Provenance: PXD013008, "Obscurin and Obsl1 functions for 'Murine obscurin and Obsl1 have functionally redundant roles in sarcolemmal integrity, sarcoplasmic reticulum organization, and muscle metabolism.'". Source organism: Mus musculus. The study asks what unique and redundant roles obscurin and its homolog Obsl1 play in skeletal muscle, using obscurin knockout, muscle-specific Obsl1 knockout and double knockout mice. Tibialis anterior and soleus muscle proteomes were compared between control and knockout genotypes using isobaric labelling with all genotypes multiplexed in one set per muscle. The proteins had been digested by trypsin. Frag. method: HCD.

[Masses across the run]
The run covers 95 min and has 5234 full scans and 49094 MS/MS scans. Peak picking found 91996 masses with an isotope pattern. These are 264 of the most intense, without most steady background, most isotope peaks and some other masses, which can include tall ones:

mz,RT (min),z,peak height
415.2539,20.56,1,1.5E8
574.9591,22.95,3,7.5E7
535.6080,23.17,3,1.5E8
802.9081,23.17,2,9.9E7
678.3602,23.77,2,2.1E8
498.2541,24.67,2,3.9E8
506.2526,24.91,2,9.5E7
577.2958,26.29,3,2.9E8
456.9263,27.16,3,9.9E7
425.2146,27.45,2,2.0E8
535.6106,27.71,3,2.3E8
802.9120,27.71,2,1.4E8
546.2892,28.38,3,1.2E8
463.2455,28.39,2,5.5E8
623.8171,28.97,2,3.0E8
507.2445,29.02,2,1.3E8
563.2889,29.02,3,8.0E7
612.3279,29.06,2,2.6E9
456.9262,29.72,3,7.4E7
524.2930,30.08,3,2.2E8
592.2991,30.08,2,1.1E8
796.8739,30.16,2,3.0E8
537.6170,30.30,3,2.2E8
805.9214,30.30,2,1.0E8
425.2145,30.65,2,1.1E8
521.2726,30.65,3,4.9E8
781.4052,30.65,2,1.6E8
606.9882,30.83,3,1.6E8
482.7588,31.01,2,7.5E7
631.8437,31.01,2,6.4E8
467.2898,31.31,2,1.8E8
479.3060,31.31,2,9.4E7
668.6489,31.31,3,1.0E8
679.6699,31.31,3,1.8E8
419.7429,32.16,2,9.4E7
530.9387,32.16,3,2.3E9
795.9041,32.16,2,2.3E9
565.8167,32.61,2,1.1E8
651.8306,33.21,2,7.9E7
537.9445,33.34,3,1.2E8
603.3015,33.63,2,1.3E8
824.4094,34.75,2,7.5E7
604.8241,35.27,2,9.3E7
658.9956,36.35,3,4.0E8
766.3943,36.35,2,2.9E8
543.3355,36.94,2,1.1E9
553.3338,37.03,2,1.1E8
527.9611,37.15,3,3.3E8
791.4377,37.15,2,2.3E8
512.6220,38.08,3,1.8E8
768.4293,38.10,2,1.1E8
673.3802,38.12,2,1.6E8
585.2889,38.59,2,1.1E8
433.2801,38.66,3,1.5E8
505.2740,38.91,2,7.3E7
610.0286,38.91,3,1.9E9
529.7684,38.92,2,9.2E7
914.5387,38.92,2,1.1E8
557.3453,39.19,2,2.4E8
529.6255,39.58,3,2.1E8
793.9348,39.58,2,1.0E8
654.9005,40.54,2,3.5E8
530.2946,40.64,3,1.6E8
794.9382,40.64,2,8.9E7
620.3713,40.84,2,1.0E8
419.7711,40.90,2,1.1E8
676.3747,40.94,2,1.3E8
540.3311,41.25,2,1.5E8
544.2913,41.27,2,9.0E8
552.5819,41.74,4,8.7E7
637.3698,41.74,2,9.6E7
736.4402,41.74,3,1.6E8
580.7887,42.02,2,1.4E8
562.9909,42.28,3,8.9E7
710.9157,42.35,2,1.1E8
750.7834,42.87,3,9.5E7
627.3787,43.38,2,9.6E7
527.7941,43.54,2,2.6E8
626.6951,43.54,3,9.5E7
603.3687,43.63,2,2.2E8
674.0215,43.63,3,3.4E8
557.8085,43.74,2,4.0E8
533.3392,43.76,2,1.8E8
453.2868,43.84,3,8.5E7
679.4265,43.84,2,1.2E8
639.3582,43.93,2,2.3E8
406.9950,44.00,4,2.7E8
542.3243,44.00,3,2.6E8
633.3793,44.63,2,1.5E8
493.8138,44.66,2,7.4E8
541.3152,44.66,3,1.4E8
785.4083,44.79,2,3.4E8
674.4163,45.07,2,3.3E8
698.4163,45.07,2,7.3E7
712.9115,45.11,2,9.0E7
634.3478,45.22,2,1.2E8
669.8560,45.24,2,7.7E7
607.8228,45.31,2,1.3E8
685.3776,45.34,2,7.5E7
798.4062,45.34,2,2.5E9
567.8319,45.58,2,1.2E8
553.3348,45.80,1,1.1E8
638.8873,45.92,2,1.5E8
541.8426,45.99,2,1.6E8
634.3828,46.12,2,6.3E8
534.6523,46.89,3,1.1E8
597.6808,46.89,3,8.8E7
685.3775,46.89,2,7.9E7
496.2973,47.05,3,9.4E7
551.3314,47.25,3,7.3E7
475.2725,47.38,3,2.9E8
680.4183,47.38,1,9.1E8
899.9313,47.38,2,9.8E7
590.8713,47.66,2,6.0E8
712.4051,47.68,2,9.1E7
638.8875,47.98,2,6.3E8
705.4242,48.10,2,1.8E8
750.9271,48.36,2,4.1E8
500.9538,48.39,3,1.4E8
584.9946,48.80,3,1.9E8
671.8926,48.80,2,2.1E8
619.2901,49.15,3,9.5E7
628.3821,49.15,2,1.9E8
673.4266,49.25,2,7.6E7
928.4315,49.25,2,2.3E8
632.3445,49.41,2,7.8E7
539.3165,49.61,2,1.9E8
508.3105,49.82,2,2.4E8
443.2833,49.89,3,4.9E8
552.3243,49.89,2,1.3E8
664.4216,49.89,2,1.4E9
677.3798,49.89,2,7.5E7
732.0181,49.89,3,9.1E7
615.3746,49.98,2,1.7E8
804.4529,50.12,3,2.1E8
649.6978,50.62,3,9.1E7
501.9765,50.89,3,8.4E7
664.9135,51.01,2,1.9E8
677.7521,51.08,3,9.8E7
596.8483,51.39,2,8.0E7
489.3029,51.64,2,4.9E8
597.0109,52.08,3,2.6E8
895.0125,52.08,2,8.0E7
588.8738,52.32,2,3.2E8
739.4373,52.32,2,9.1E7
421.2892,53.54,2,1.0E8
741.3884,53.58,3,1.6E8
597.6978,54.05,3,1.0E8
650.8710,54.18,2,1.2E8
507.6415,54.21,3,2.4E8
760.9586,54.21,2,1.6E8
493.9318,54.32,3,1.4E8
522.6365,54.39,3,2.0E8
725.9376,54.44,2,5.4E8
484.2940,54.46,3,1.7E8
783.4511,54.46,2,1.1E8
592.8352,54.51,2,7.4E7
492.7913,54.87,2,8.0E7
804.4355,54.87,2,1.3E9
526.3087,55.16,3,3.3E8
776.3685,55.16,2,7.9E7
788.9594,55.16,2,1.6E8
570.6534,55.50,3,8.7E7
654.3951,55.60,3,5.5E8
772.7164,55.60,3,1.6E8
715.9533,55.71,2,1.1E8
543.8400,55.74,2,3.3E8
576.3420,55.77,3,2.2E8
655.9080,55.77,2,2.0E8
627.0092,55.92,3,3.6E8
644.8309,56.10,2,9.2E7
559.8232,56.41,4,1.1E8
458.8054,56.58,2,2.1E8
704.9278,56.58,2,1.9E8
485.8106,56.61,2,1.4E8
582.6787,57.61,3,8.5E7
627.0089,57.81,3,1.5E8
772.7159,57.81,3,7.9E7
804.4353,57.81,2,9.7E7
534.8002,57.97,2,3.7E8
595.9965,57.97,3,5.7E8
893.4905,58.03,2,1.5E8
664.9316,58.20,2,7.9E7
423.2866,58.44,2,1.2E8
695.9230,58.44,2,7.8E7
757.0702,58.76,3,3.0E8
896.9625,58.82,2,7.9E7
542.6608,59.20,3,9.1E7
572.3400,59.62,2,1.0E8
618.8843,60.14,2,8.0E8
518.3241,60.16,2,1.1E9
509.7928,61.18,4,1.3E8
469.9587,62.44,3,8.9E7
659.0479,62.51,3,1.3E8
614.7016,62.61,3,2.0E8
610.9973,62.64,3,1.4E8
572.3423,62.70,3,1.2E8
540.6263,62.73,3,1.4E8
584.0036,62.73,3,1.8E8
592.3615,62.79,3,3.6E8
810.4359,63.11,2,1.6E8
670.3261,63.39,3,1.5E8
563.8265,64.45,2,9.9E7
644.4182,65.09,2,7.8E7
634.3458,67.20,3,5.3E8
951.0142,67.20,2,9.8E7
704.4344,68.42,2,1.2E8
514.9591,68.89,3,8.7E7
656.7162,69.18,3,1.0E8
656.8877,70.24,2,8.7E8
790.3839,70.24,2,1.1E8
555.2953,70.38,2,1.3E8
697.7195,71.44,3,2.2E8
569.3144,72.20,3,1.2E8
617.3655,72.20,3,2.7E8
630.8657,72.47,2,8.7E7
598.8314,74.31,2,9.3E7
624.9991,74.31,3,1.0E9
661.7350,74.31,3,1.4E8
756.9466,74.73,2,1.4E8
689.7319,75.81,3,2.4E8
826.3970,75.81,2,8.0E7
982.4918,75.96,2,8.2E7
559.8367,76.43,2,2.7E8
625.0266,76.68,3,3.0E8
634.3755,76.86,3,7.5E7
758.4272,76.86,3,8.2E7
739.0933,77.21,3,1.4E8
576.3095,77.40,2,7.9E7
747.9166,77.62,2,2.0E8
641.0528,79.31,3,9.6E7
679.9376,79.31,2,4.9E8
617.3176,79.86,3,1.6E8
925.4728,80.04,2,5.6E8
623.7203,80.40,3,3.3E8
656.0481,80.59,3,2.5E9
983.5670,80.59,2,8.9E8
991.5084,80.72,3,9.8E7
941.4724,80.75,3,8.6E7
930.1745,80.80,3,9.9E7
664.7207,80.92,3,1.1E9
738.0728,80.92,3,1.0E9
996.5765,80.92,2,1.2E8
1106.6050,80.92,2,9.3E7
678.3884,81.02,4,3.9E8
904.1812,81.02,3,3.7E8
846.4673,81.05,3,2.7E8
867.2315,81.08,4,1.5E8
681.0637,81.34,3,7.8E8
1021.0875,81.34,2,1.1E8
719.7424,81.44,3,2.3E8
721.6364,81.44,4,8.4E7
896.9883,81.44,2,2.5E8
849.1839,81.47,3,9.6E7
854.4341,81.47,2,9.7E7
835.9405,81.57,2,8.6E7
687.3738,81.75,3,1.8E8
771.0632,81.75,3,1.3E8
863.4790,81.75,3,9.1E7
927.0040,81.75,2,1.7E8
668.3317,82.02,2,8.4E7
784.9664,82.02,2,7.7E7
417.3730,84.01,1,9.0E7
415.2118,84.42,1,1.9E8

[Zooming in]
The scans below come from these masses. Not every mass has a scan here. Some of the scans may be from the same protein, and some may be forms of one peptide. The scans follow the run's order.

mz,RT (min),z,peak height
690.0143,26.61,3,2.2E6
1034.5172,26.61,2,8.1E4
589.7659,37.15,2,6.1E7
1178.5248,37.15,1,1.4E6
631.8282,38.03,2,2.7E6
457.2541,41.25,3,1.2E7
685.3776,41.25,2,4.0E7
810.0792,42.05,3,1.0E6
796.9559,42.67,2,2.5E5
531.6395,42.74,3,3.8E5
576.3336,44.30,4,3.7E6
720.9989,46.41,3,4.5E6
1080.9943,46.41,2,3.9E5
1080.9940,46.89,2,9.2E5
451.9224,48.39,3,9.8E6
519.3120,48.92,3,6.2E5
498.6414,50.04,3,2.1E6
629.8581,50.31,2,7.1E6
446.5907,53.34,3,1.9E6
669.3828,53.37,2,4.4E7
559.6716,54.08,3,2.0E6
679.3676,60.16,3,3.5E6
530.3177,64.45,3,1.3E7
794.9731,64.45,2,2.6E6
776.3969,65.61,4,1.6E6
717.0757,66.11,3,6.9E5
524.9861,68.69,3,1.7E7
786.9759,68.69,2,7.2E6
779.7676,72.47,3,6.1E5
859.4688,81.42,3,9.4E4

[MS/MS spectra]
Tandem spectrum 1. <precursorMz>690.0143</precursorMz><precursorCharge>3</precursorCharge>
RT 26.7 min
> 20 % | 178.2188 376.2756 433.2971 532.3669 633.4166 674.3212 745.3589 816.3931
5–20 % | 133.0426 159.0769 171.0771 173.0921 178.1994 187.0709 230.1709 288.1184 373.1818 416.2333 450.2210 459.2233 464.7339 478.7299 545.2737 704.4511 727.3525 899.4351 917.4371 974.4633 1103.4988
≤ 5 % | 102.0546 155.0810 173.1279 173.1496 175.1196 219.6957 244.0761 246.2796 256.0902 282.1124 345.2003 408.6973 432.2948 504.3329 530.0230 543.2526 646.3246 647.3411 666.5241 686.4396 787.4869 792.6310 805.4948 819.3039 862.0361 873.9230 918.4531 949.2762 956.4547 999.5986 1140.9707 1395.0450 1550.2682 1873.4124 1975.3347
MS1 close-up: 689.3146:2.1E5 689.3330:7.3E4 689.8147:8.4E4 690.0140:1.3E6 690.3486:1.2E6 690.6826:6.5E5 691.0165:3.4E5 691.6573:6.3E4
Top hit: [+229.1629]-DAEEAATGEC[+57.0215]TATVGK[+229.1629], 99%
Protein: Kininogen-1 (Kng1, O08677)
Matched peaks:
imm. E: 102.0546
imm. C(cam): 133.0426
int(AT-H2O): 155.0810
int(TG): 159.0769
int(AT): 173.0921
int(GE): 187.0709
intact tag: 230.1709
int(TGE): 288.1184
b1: 345.2003
y1: 376.2756
b2: 416.2333
y2: 433.2971
y3: 532.3669
b3: 545.2737
y4: 633.4166
a4: 646.3246
b4: 674.3212
y5-H2O: 686.4396
y5: 704.4511
b5-H2O: 727.3525
b5: 745.3589
y6-H2O: 787.4869
y6: 805.4948
b6: 816.3931
b7-H2O: 899.4351
b7: 917.4371
b8-H2O: 956.4547
b8: 974.4633
b9: 1103.4988

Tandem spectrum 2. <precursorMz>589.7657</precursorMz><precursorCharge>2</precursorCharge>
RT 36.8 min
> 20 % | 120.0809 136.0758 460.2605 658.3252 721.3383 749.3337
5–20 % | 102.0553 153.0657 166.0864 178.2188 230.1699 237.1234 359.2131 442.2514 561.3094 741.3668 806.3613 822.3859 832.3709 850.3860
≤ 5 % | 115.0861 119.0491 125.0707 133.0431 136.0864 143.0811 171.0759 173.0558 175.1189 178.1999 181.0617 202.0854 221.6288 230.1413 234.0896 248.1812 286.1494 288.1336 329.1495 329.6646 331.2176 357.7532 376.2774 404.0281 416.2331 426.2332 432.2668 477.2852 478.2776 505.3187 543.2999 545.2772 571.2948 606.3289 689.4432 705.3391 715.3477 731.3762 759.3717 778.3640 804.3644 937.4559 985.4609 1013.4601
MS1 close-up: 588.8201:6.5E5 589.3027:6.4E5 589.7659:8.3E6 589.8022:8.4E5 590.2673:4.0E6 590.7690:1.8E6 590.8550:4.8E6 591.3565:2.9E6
Top hit: [+229.1629]-ETEC[+57.0215]TYF, 95%
Protein: Malate dehydrogenase, mitochondrial (Mdh2, P08249)
Matched peaks:
imm. E: 102.0553
imm. F: 120.0809
imm. C(cam): 133.0431
imm. Y: 136.0758
y1: 166.0864
intact tag: 230.1699
y2: 329.1495
a1: 331.2176
b1: 359.2131
a2: 432.2668
b2-H2O: 442.2514
b2: 460.2605
a3: 561.3094
b3-H2O: 571.2948
a4: 721.3383
b4: 749.3337
a5: 822.3859
b5-H2O: 832.3709
b5: 850.3860

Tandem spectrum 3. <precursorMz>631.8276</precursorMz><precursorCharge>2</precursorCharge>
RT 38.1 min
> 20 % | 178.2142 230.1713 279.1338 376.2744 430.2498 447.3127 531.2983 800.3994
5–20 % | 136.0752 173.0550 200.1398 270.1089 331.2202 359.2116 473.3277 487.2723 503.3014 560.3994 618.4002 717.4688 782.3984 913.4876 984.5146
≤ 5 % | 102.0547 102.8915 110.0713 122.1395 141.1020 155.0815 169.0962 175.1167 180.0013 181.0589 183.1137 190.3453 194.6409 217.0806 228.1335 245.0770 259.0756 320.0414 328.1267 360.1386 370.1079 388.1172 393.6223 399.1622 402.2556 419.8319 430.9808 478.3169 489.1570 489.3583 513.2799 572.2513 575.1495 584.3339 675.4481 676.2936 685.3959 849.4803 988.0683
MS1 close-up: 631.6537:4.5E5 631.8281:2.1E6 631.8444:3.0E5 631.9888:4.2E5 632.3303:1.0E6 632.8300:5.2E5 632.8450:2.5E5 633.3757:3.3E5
Top hit: [+229.1629]-EATPGDIAPY, 98%
Protein: Importin-7 (Ipo7, Q9EPL8)
Matched peaks:
imm. E: 102.0547
imm. Y: 136.0752
int(AP-CO): 141.1020
int(PG): 155.0815
int(AP): 169.0962
int(GD): 173.0550
intact tag: 230.1713
int(PGD): 270.1089
y2: 279.1338
a1: 331.2202
b1: 359.2116
a2: 402.2556
b2: 430.2498
a3: 503.3014
b3: 531.2983
b6: 800.3994
b7: 913.4876
b8: 984.5146

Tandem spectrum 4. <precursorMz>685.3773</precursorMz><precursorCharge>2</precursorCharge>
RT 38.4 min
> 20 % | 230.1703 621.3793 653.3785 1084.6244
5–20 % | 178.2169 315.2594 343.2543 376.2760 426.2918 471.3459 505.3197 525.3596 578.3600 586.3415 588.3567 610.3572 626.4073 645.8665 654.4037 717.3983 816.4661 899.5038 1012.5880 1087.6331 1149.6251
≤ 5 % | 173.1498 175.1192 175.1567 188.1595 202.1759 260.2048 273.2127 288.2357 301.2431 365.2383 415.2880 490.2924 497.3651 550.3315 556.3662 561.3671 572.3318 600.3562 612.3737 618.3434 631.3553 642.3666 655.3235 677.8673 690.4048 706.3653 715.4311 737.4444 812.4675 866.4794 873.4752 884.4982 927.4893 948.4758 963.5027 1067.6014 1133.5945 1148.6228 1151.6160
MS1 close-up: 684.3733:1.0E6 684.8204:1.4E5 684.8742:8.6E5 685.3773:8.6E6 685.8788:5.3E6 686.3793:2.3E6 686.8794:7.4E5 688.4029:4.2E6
Top hit: [+229.1629]-LM[+15.9949]VEM[+15.9949]EK[+229.1629], 90%
Protein: Creatine kinase M-type (Ckm, P07310)
Matched peaks:
intact tag: 230.1703
a1: 315.2594
b1: 343.2543
y1: 376.2760
b2-CH4SO: 426.2918
b2: 490.2924
y2: 505.3197
b3-CH4SO: 525.3596
a3: 561.3671
y3-CH4SO: 588.3567
prec-CH4SO^2: 653.3785
b4-CH4SO: 654.4037
y4-CH4SO: 717.3983
y5-CH4SO: 816.4661
y6-CH4SO: 963.5027

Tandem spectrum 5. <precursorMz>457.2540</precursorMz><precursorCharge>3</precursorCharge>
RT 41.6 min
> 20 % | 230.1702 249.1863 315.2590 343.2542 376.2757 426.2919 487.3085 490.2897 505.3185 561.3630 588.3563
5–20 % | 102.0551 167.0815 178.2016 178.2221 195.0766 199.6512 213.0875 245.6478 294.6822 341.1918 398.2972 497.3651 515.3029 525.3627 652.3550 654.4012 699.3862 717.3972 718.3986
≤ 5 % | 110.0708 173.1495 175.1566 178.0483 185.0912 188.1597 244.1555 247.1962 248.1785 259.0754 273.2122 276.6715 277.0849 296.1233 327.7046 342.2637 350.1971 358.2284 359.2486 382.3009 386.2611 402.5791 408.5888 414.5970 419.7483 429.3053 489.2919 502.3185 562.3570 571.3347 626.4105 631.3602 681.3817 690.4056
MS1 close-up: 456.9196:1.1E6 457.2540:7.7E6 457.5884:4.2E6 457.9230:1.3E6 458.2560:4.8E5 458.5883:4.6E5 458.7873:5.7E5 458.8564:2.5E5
The same neutral mass as scan 4, in a different charge state, but 3 min later. Recurring here: scan 4's b1, b2, y1 and y2.
Top hit: [+229.1629]-LM[+15.9949]VEM[+15.9949]EK[+229.1629], 99%
Protein: Creatine kinase M-type (Ckm, P07310)
Matched peaks:
imm. E: 102.0551
intact tag: 230.1702
y2-H2O^2: 244.1555
int(EM[+15.9949]-H2O): 259.0754
int(EM[+15.9949]): 277.0849
a1: 315.2590
b1: 343.2542
y1-NH3: 359.2486
y1: 376.2757
b2-CH4SO: 426.2919
y2-H2O: 487.3085
b2: 490.2897
y2: 505.3185
b3-CH4SO: 525.3627
a3: 561.3630
y3-CH4SO: 588.3563
y3: 652.3550
b4-CH4SO: 654.4012
a4: 690.4056
y4-CH4SO: 717.3972
b4: 718.3986

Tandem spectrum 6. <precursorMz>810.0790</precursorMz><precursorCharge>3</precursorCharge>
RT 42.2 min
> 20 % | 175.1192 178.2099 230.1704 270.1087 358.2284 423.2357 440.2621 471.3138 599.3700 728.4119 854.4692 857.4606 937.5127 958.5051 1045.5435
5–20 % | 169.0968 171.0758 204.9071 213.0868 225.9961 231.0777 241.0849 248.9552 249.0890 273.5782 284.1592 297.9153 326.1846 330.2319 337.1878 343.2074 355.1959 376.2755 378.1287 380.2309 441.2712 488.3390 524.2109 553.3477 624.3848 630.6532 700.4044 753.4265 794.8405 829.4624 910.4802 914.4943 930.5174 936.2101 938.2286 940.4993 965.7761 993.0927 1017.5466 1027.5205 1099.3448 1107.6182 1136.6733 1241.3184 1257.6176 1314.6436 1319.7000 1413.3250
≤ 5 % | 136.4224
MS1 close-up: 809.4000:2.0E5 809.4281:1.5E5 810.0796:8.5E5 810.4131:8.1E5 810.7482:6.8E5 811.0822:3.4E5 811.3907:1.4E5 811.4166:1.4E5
Top hit: [+229.1629]-QLQEETSPDGIM[+15.9949]TEALPPAR, 99%
Protein: NADH dehydrogenase [ubiquinone] 1 beta subcomplex subunit 9 (Ndufb9, Q9CQJ8)
Matched peaks:
int(PA): 169.0968
y1: 175.1192
int(PD): 213.0868
intact tag: 230.1704
int(M[+15.9949]T): 249.0890
int(PDG): 270.1087
y3-NH3: 326.1846
a1: 330.2319
y3: 343.2074
b1: 358.2284
y4-NH3: 423.2357
y4: 440.2621
b2: 471.3138
y5: 553.3477
b3: 599.3700
y6: 624.3848
b4: 728.4119
y7: 753.4265
a5: 829.4624
y8: 854.4692
b5: 857.4606
y9-CH4SO: 937.5127
b6-H2O: 940.4993
b6: 958.5051
a7: 1017.5466
b7-H2O: 1027.5205
b7: 1045.5435
y11-CH4SO: 1107.6182
b9: 1257.6176
b10: 1314.6436
y13-CH4SO: 1319.7000

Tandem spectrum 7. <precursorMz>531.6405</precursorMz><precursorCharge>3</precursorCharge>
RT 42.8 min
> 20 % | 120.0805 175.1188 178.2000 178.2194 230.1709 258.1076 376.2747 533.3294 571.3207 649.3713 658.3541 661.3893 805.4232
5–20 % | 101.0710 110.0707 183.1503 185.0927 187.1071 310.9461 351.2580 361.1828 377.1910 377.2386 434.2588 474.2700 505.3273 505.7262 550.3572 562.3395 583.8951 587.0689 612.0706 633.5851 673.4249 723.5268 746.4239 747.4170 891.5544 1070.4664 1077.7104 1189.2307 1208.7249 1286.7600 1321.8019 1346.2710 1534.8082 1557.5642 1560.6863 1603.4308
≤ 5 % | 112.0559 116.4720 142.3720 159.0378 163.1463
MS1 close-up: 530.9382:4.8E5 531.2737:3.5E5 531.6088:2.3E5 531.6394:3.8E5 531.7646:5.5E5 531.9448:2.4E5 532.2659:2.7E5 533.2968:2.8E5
Top hit: [+229.1629]-FGVQVSPSGEK[+229.1629], 99%
Protein: NADH dehydrogenase [ubiquinone] iron-sulfur protein 6, mitochondrial (Ndufs6, P52503)
Matched peaks:
imm. Q: 101.0710
imm. F: 120.0805
intact tag: 230.1709
y1: 376.2747
b1: 377.2386
b2: 434.2588
b3: 533.3294
y3: 562.3395
y9-H2O^2: 571.3207
y4: 649.3713
b4: 661.3893
y5: 746.4239

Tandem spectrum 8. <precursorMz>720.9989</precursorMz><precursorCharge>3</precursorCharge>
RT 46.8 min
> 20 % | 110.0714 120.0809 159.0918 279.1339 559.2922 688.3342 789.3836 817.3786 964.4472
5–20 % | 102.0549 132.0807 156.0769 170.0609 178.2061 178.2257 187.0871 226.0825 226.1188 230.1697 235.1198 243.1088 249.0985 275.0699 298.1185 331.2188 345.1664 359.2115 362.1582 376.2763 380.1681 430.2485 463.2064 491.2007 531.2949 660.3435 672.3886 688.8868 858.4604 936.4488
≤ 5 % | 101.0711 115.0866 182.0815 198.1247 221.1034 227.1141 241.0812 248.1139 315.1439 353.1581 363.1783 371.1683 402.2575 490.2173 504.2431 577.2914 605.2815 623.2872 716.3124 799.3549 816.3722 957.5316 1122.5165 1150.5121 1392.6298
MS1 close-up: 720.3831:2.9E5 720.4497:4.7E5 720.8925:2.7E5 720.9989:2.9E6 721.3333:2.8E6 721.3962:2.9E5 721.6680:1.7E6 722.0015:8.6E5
Top hit: [+229.1629]-EAEEEFWQNQHPQPY, 99%
Protein: NADH dehydrogenase [ubiquinone] 1 beta subcomplex subunit 9 (Ndufb9, Q9CQJ8)
Matched peaks:
imm. Q: 101.0711
imm. E: 102.0549
imm. H: 110.0714
imm. F: 120.0809
imm. W: 159.0918
y1: 182.0815
int(PQ-CO): 198.1247
int(PQ): 226.1188
intact tag: 230.1697
int(HP): 235.1198
int(QN): 243.1088
y2: 279.1339
int(WQ): 315.1439
a1: 331.2188
b1: 359.2115
int(QHP): 363.1783
int(QNQ): 371.1683
int(NQH): 380.1681
a2: 402.2575
b2: 430.2485
y4: 504.2431
a3: 531.2949
b3: 559.2922
a4: 660.3435
b4: 688.3342
a5: 789.3836
b5: 817.3786
a6: 936.4488
b6: 964.4472
b7: 1150.5121
b9: 1392.6298

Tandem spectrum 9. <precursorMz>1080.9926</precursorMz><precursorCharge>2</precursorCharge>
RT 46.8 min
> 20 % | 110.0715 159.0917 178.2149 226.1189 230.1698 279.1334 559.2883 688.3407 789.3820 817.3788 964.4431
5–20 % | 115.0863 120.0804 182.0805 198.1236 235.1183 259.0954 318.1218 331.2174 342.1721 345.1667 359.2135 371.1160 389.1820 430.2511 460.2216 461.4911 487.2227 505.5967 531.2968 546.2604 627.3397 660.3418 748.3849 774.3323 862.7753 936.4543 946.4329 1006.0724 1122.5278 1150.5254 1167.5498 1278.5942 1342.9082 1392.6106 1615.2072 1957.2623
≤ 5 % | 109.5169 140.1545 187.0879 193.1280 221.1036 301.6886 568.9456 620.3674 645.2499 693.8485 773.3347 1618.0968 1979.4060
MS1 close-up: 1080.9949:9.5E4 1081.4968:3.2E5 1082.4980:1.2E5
Same neutral mass as scan 8, in a different charge state and at about the same time. The peaks in common include that scan's b3, b4, b5, b6, b7, b9, y1 and y2.
Top hit: [+229.1629]-EAEEEFWQNQHPQPY, 99%
Protein: NADH dehydrogenase [ubiquinone] 1 beta subcomplex subunit 9 (Ndufb9, Q9CQJ8)
Matched peaks:
imm. H: 110.0715
imm. F: 120.0804
imm. W: 159.0917
y1: 182.0805
int(PQ-CO): 198.1236
int(PQ): 226.1189
intact tag: 230.1698
int(HP): 235.1183
y2: 279.1334
a1: 331.2174
b1: 359.2135
y3-H2O: 389.1820
b2: 430.2511
y4-NH3: 487.2227
a3: 531.2968
b3: 559.2883
a4: 660.3418
b4: 688.3407
a5: 789.3820
b5: 817.3788
a6: 936.4543
b6-H2O: 946.4329
b6: 964.4431
a7: 1122.5278
b7: 1150.5254
b8: 1278.5942
b9: 1392.6106

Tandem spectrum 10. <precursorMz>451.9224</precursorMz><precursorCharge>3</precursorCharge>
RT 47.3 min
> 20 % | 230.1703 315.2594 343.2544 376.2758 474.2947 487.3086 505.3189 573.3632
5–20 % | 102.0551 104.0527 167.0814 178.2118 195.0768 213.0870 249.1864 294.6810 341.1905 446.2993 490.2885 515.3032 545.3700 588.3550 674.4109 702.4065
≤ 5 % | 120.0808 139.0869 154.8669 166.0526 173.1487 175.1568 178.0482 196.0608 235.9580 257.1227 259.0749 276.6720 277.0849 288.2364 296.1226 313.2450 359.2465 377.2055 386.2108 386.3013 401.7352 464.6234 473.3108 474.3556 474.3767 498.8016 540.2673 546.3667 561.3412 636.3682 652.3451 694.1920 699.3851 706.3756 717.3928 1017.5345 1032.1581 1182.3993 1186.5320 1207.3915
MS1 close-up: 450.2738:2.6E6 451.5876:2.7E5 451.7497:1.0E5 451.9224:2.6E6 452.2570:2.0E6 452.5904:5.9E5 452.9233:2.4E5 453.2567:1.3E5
Compared with scan 4, this peptide measures about 15.99 Da lighter. The peaks in common include that scan's b1, y1 and y2. Moved by the same mass: scan 4's b2 to 474.2947.
Top hit: [+229.1629]-LMVEM[+15.9949]EK[+229.1629], 99%
Protein: Creatine kinase M-type (Ckm, P07310)
Matched peaks:
imm. E: 102.0551
imm. M: 104.0527
intact tag: 230.1703
int(EM[+15.9949]-H2O): 259.0749
int(EM[+15.9949]): 277.0849
a1: 315.2594
b1: 343.2544
y1-NH3: 359.2465
y1: 376.2758
a2: 446.2993
b2: 474.2947
y2-H2O: 487.3086
y2: 505.3189
a3: 545.3700
b3: 573.3632
y3-CH4SO: 588.3550
a4: 674.4109
b4: 702.4065

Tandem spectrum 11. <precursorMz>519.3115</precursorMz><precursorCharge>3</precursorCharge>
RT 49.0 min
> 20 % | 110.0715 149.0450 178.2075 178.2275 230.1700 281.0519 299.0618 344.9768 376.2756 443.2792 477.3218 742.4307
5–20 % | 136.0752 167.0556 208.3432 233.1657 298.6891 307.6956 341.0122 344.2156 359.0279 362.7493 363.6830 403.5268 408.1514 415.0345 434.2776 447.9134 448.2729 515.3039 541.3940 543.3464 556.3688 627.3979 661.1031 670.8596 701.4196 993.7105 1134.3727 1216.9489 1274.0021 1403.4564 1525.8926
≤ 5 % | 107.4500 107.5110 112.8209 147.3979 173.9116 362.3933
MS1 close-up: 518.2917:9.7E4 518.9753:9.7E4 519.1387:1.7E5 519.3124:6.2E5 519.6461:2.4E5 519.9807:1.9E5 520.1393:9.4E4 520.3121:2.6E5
Top hit: [+229.1629]-NVLADLSHTK[+229.1629], 99%
Protein: Dystonin (Dst, Q91ZU6)
Matched peaks:
imm. H: 110.0715
intact tag: 230.1700
y3-H2O^2: 298.6891
y3^2: 307.6956
b1: 344.2156
y1: 376.2756
b2: 443.2792
y2: 477.3218
b3: 556.3688
b4: 627.3979
y4: 701.4196
b5: 742.4307

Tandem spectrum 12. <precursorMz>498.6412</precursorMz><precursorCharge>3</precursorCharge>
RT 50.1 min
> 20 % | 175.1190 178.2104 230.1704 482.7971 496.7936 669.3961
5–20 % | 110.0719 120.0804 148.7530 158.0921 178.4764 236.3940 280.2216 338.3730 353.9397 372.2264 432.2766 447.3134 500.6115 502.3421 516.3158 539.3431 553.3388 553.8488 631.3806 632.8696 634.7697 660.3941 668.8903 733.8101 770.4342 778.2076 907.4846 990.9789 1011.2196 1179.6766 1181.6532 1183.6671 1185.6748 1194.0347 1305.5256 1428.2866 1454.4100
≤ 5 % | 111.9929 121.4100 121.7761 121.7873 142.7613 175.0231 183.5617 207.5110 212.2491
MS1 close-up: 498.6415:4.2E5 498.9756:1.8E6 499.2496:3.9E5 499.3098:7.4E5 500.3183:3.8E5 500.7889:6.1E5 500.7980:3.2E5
Top hit: [+229.1629]-K[+229.1629]FEEILTR, 98%
Protein: Creatine kinase M-type (Ckm, P07310)
Matched peaks:
imm. F: 120.0804
y1-NH3: 158.0921
y1: 175.1190
intact tag: 230.1704
y3-NH3: 372.2264
b3^2: 432.2766
b4^2: 496.7936
y4: 502.3421
b5^2: 553.3388
y5: 631.3806
b7^2: 660.3941
y7: 907.4846

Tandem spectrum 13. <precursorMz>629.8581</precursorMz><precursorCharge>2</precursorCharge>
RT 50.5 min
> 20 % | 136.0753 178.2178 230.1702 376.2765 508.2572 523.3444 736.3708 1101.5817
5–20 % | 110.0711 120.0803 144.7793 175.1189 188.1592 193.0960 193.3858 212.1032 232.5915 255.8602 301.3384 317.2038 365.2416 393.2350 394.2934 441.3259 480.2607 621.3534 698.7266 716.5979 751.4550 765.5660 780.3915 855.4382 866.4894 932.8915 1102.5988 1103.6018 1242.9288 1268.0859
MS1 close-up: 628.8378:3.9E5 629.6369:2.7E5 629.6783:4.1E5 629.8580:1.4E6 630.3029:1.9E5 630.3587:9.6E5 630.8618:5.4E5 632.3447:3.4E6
Top hit: [+229.1629]-YDLVVHQR, 50%
Protein: Zinc finger protein 672 (Znf672, Q99LH4), if the peptide is right
Matched peaks:
imm. H: 110.0711
imm. Y: 136.0753
y1: 175.1189
intact tag: 230.1702
a1: 365.2416
b1: 393.2350
a2: 480.2607
b2: 508.2572
b3: 621.3534
y6: 751.4550
y7: 866.4894

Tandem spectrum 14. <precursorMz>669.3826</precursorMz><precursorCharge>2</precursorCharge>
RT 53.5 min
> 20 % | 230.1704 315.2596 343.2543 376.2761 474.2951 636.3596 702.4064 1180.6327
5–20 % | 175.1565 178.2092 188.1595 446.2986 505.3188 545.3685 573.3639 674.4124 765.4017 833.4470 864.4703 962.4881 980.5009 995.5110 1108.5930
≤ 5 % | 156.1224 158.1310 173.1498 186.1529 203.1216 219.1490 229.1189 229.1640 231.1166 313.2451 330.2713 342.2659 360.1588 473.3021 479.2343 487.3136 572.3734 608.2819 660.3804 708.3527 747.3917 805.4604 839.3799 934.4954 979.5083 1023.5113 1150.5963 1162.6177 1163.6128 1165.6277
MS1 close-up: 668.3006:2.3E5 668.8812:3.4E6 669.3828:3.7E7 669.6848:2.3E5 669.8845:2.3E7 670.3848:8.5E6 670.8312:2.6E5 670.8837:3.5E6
Compared with scan 10, this peptide measures about 15.99 Da lighter. The peaks in common include that scan's b1, b2, b3, b4, y1 and y2.
Top hit: [+229.1629]-LMVEMEK[+229.1629], 99%
Protein: Creatine kinase M-type (Ckm, P07310)
Matched peaks:
int(MV-CO): 203.1216
int(VE): 229.1189
intact tag: 230.1704
int(MV): 231.1166
a1: 315.2596
b1: 343.2543
int(MVE): 360.1588
y1: 376.2761
a2: 446.2986
b2: 474.2951
y2: 505.3188
a3: 545.3685
b3: 573.3639
y3: 636.3596
prec-H2O^2: 660.3804
a4: 674.4124
b4: 702.4064
y4-H2O: 747.3917
y4: 765.4017
b5: 833.4470
y5: 864.4703
a6: 934.4954
b6: 962.4881
y6: 995.5110

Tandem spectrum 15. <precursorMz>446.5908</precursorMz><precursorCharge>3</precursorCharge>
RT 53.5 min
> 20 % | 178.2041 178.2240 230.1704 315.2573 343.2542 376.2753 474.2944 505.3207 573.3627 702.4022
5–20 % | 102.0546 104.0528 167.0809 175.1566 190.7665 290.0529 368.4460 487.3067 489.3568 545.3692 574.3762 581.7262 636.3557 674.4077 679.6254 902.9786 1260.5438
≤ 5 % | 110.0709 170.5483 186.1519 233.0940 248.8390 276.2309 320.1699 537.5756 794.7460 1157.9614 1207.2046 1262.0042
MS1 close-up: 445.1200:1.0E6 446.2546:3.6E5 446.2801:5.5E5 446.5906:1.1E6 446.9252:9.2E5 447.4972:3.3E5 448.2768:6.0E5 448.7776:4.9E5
The same neutral mass as scan 14, in a different charge state and at about the same time. The peaks in common include that scan's b1, b2, b3, b4, y1, y2 and y3.
Top hit: [+229.1629]-LMVEMEK[+229.1629], 99%
Protein: Creatine kinase M-type (Ckm, P07310)
Matched peaks:
imm. E: 102.0546
imm. M: 104.0528
intact tag: 230.1704
a1: 315.2573
b1: 343.2542
y1: 376.2753
b2: 474.2944
y2-H2O: 487.3067
y2: 505.3207
a3: 545.3692
b3: 573.3627
y3: 636.3557
a4: 674.4077
b4: 702.4022

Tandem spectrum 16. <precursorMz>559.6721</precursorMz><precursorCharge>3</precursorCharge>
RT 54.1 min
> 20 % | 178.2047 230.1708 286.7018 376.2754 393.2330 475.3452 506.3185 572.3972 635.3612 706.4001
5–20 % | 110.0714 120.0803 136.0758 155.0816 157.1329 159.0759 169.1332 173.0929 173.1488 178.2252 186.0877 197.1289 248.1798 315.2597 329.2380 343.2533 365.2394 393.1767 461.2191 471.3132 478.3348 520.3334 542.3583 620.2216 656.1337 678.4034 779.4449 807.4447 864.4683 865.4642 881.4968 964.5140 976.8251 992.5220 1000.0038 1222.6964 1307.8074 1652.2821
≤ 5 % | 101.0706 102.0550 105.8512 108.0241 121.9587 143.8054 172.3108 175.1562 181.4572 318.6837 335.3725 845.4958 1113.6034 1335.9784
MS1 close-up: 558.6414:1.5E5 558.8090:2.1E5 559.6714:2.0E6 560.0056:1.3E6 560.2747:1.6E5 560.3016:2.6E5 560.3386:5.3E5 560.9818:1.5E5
Top hit: [+229.1629]-YLEATGQLPVK[+229.1629], 99%
Protein: Elongation factor G, mitochondrial (Gfm1, Q8K0D5)
Matched peaks:
imm. Q: 101.0706
imm. E: 102.0550
imm. Y: 136.0758
int(AT-H2O): 155.0816
int(TG): 159.0759
int(PV-CO): 169.1332
int(AT): 173.0929
int(GQ): 186.0877
int(PV): 197.1289
intact tag: 230.1708
y3^2: 286.7018
a1: 365.2394
y1: 376.2754
b1: 393.2330
y2: 475.3452
b2: 506.3185
y3: 572.3972
b3: 635.3612
a4: 678.4034
b4: 706.4001
a5: 779.4449
b5: 807.4447
b6: 864.4683
b7: 992.5220

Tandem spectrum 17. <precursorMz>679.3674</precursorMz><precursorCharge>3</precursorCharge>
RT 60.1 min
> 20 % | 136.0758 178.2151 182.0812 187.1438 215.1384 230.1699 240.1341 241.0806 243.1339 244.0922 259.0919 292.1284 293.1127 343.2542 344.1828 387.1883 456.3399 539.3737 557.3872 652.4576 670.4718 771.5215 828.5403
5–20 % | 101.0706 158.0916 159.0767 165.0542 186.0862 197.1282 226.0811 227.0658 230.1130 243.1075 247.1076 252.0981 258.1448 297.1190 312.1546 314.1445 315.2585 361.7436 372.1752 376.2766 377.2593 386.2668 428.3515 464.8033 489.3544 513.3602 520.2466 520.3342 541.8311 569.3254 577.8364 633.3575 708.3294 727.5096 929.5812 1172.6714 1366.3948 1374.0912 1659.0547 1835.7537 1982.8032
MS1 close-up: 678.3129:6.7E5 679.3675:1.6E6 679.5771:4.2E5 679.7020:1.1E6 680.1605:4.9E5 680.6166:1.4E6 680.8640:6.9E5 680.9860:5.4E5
Top hit: [+229.1629]-IITITGTQDQIQNAQY, 99%
Protein: Heterogeneous nuclear ribonucleoprotein K (Hnrnpk, P61979)
Matched peaks:
imm. Q: 101.0706
imm. Y: 136.0758
y1: 182.0812
intact tag: 230.1699
y2-H2O: 292.1284
y2-NH3: 293.1127
int(QNA): 314.1445
a1: 315.2585
b1: 343.2542
b2: 456.3399
b3-H2O: 539.3737
b3: 557.3872
b4-H2O: 652.4576
b4: 670.4718
b5: 771.5215
b6: 828.5403
b7: 929.5812
b9: 1172.6714

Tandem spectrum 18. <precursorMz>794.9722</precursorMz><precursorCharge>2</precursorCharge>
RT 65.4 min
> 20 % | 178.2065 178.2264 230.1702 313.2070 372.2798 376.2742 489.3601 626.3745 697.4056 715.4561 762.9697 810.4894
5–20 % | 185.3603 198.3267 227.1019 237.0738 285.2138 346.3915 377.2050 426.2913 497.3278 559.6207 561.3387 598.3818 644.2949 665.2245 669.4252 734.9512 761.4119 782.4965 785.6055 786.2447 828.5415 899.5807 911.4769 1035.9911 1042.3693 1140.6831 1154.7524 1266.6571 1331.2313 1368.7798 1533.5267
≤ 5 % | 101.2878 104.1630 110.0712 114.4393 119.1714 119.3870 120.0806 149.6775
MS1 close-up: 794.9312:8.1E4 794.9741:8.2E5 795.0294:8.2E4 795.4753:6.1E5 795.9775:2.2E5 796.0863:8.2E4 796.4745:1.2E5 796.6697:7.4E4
Top hit: [+229.1629]-M[+15.9949]IAEAIPELK[+229.1629], 99%
Protein: Malate dehydrogenase, mitochondrial (Mdh2, P08249)
Matched peaks:
intact tag: 230.1702
y1: 376.2742
b1: 377.2050
b2-CH4SO: 426.2913
y2: 489.3601
b3-CH4SO: 497.3278
b4-CH4SO: 626.3745
b5-CH4SO: 697.4056
y4: 715.4561
b5: 761.4119
prec-CH4SO^2: 762.9697
b6-CH4SO: 810.4894
y5: 828.5415
y6: 899.5807

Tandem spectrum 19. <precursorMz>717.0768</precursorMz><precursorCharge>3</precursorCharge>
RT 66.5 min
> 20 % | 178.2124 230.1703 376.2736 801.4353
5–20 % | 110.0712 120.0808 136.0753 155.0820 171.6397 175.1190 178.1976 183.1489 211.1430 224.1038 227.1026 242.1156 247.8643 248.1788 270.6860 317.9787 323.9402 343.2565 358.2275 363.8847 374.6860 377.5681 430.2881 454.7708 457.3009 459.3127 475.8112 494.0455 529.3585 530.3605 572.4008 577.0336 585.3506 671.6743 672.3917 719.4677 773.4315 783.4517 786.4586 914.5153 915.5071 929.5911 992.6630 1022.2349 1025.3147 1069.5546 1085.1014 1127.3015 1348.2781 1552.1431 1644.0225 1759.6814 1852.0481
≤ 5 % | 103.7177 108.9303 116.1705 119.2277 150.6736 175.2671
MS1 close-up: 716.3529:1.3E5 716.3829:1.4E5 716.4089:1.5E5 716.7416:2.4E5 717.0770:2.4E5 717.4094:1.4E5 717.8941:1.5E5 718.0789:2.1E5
Top hit: [+229.1629]-QVQSEIPGSPIFLM[+15.9949]K[+229.1629] with an M+1 precursor, 95%
Protein: Acetyl-CoA carboxylase 2 (Acacb, E9Q4Z2)
Matched peaks:
imm. F: 120.0808
int(PGS-H2O): 224.1038
intact tag: 230.1703
int(PGS): 242.1156
b1: 358.2275
y1: 376.2736
b2: 457.3009
y2-CH4SO: 459.3127
b3: 585.3506
b4: 672.3917
y4-CH4SO: 719.4677
y12-H2O^2: 773.4315
y4: 783.4517
b5: 801.4353
b6: 914.5153

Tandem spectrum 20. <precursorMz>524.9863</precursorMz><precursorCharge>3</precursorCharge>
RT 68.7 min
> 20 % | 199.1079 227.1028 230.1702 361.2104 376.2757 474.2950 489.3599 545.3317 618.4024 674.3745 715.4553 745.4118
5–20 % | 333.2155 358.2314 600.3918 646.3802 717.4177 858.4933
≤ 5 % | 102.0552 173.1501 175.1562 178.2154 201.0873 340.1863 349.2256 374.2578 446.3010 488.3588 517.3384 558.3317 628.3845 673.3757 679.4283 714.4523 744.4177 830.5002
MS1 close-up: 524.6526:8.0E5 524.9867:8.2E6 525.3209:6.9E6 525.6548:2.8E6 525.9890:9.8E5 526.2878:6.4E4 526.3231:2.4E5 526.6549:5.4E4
Compared with scan 18, this peptide measures about 15.99 Da lighter. Shared peaks include that scan's y1, y2 and y4. Shifted by that mass: that scan's b1 to 361.2104, b5 to 745.4118.
Top hit: [+229.1629]-MIAEAIPELK[+229.1629], 99%
Protein: Malate dehydrogenase, mitochondrial (Mdh2, P08249)
Matched peaks:
imm. E: 102.0552
int(PE-CO): 199.1079
int(AE): 201.0873
int(PE): 227.1028
intact tag: 230.1702
a1: 333.2155
int(IPE): 340.1863
y4-H2O^2: 349.2256
y4^2: 358.2314
b1: 361.2104
y1: 376.2757
a2: 446.3010
b2: 474.2950
y2: 489.3599
a3: 517.3384
b3: 545.3317
y3-H2O: 600.3918
y3: 618.4024
a4: 646.3802
b4: 674.3745
y4: 715.4553
a5: 717.4177
b5: 745.4118
a6: 830.5002
b6: 858.4933

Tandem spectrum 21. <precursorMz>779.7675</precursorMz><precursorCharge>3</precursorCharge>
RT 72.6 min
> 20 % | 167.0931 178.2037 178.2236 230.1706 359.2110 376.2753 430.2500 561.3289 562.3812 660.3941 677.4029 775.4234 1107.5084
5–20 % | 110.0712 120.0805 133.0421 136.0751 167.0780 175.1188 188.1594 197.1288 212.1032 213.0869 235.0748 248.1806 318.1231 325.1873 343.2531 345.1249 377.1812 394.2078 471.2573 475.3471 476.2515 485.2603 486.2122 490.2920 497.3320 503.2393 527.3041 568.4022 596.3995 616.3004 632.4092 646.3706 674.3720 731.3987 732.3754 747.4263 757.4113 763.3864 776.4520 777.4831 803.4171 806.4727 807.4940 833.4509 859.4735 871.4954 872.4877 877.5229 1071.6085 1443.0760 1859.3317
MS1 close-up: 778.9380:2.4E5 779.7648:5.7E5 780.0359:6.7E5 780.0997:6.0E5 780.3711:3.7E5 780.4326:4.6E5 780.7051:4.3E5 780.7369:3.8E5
Top hit: [+229.1629]-LM[+15.9949]AVPNLSM[+15.9949]LETVDSVK[+229.1629], 99%
Protein: Pyridoxal phosphate homeostasis protein (Plpbp, Q9Z2Y8)
Matched peaks:
intact tag: 230.1706
int(PNL): 325.1873
b1: 343.2531
y1: 376.2753
y2: 475.3471
b2: 490.2920
b3-CH4SO: 497.3320
b3: 561.3289
y3: 562.3812
b4-CH4SO: 596.3995
b4: 660.3941
y4: 677.4029
b6-CH4SO: 807.4940
b6: 871.4954
y6: 877.5229
b8: 1071.6085

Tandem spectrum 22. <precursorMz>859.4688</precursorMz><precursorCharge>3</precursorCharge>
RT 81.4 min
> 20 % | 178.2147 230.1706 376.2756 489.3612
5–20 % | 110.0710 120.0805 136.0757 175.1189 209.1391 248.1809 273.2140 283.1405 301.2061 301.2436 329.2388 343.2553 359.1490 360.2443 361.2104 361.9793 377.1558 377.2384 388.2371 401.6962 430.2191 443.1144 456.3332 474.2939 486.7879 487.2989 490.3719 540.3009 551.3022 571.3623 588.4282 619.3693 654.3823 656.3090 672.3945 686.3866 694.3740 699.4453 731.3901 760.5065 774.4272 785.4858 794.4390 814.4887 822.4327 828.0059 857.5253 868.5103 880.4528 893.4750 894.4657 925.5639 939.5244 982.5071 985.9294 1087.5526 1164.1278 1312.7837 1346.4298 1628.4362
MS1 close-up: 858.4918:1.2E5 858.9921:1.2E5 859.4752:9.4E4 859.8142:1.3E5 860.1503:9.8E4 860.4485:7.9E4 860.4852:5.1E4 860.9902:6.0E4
Top hit: [+229.1629]-FYPGQAPSLAENFAEHVLK[+229.1629], 99%
Protein: Mitochondrial chaperone BCS1 (Bcs1l, Q9CZP5)
Matched peaks:
imm. H: 110.0710
imm. F: 120.0805
imm. Y: 136.0757
intact tag: 230.1706
int(PGQ): 283.1405
y1: 376.2756
b1: 377.2384
y2: 489.3612
b2: 540.3009
y3: 588.4282
b4: 694.3740
a5: 794.4390
b5: 822.4327
b6: 893.4750
y6: 925.5639

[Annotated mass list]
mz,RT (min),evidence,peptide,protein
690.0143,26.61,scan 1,[+229.1629]-DAEEAATGEC[+57.0215]TATVGK[+229.1629],Kng1
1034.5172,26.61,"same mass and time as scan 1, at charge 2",[+229.1629]-DAEEAATGEC[+57.0215]TATVGK[+229.1629],Kng1
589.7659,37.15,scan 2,[+229.1629]-ETEC[+57.0215]TYF,Mdh2
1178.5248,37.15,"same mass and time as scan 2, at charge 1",[+229.1629]-ETEC[+57.0215]TYF,Mdh2
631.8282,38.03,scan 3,[+229.1629]-EATPGDIAPY,Ipo7
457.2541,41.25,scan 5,[+229.1629]-LM[+15.9949]VEM[+15.9949]EK[+229.1629],Ckm
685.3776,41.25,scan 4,[+229.1629]-LM[+15.9949]VEM[+15.9949]EK[+229.1629],Ckm
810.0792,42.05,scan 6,[+229.1629]-QLQEETSPDGIM[+15.9949]TEALPPAR,Ndufb9
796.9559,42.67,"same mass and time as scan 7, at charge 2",[+229.1629]-FGVQVSPSGEK[+229.1629],Ndufs6
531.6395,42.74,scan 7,[+229.1629]-FGVQVSPSGEK[+229.1629],Ndufs6
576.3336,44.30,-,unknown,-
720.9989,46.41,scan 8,[+229.1629]-EAEEEFWQNQHPQPY,Ndufb9
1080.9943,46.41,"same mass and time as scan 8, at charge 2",[+229.1629]-EAEEEFWQNQHPQPY,Ndufb9
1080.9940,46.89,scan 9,[+229.1629]-EAEEEFWQNQHPQPY,Ndufb9
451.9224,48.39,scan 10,[+229.1629]-LMVEM[+15.9949]EK[+229.1629],Ckm
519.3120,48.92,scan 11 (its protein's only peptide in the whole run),[+229.1629]-NVLADLSHTK[+229.1629],Dst (rests on one peptide)
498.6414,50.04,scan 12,[+229.1629]-K[+229.1629]FEEILTR,Ckm
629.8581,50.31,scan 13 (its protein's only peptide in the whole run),[+229.1629]-YDLVVHQR (only a guess),"Znf672, if the peptide is right (rests on one peptide)"
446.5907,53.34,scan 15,[+229.1629]-LMVEMEK[+229.1629],Ckm
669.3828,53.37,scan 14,[+229.1629]-LMVEMEK[+229.1629],Ckm
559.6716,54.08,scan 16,[+229.1629]-YLEATGQLPVK[+229.1629],Gfm1
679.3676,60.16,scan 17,[+229.1629]-IITITGTQDQIQNAQY,Hnrnpk
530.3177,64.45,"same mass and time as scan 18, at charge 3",[+229.1629]-M[+15.9949]IAEAIPELK[+229.1629],Mdh2
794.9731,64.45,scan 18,[+229.1629]-M[+15.9949]IAEAIPELK[+229.1629],Mdh2
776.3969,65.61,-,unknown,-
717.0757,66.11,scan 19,[+229.1629]-QVQSEIPGSPIFLM[+15.9949]K[+229.1629] with an M+1 precursor,Acacb
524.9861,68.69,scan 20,[+229.1629]-MIAEAIPELK[+229.1629],Mdh2
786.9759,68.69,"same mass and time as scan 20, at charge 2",[+229.1629]-MIAEAIPELK[+229.1629],Mdh2
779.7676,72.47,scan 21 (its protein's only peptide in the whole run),[+229.1629]-LM[+15.9949]AVPNLSM[+15.9949]LETVDSVK[+229.1629],Plpbp (rests on one peptide)
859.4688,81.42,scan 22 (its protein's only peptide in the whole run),[+229.1629]-FYPGQAPSLAENFAEHVLK[+229.1629],Bcs1l (rests on one peptide)

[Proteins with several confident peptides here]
- Scans 2, 18 and 20: 2 peptides of Malate dehydrogenase, mitochondrial (Mdh2, P08249). These scans cover residues 282-288 and 315-324 of its 338 residues.
- Scans 4, 5, 10, 12, 14 and 15: 2 peptides of Creatine kinase M-type (Ckm, P07310). These scans cover residues 307-314 and 359-365 of its 381 residues.
- Scans 6, 8 and 9: 2 peptides of NADH dehydrogenase [ubiquinone] 1 beta subcomplex subunit 9 (Ndufb9, Q9CQJ8). These scans cover residues 66-80 and 139-158 of its 179 residues.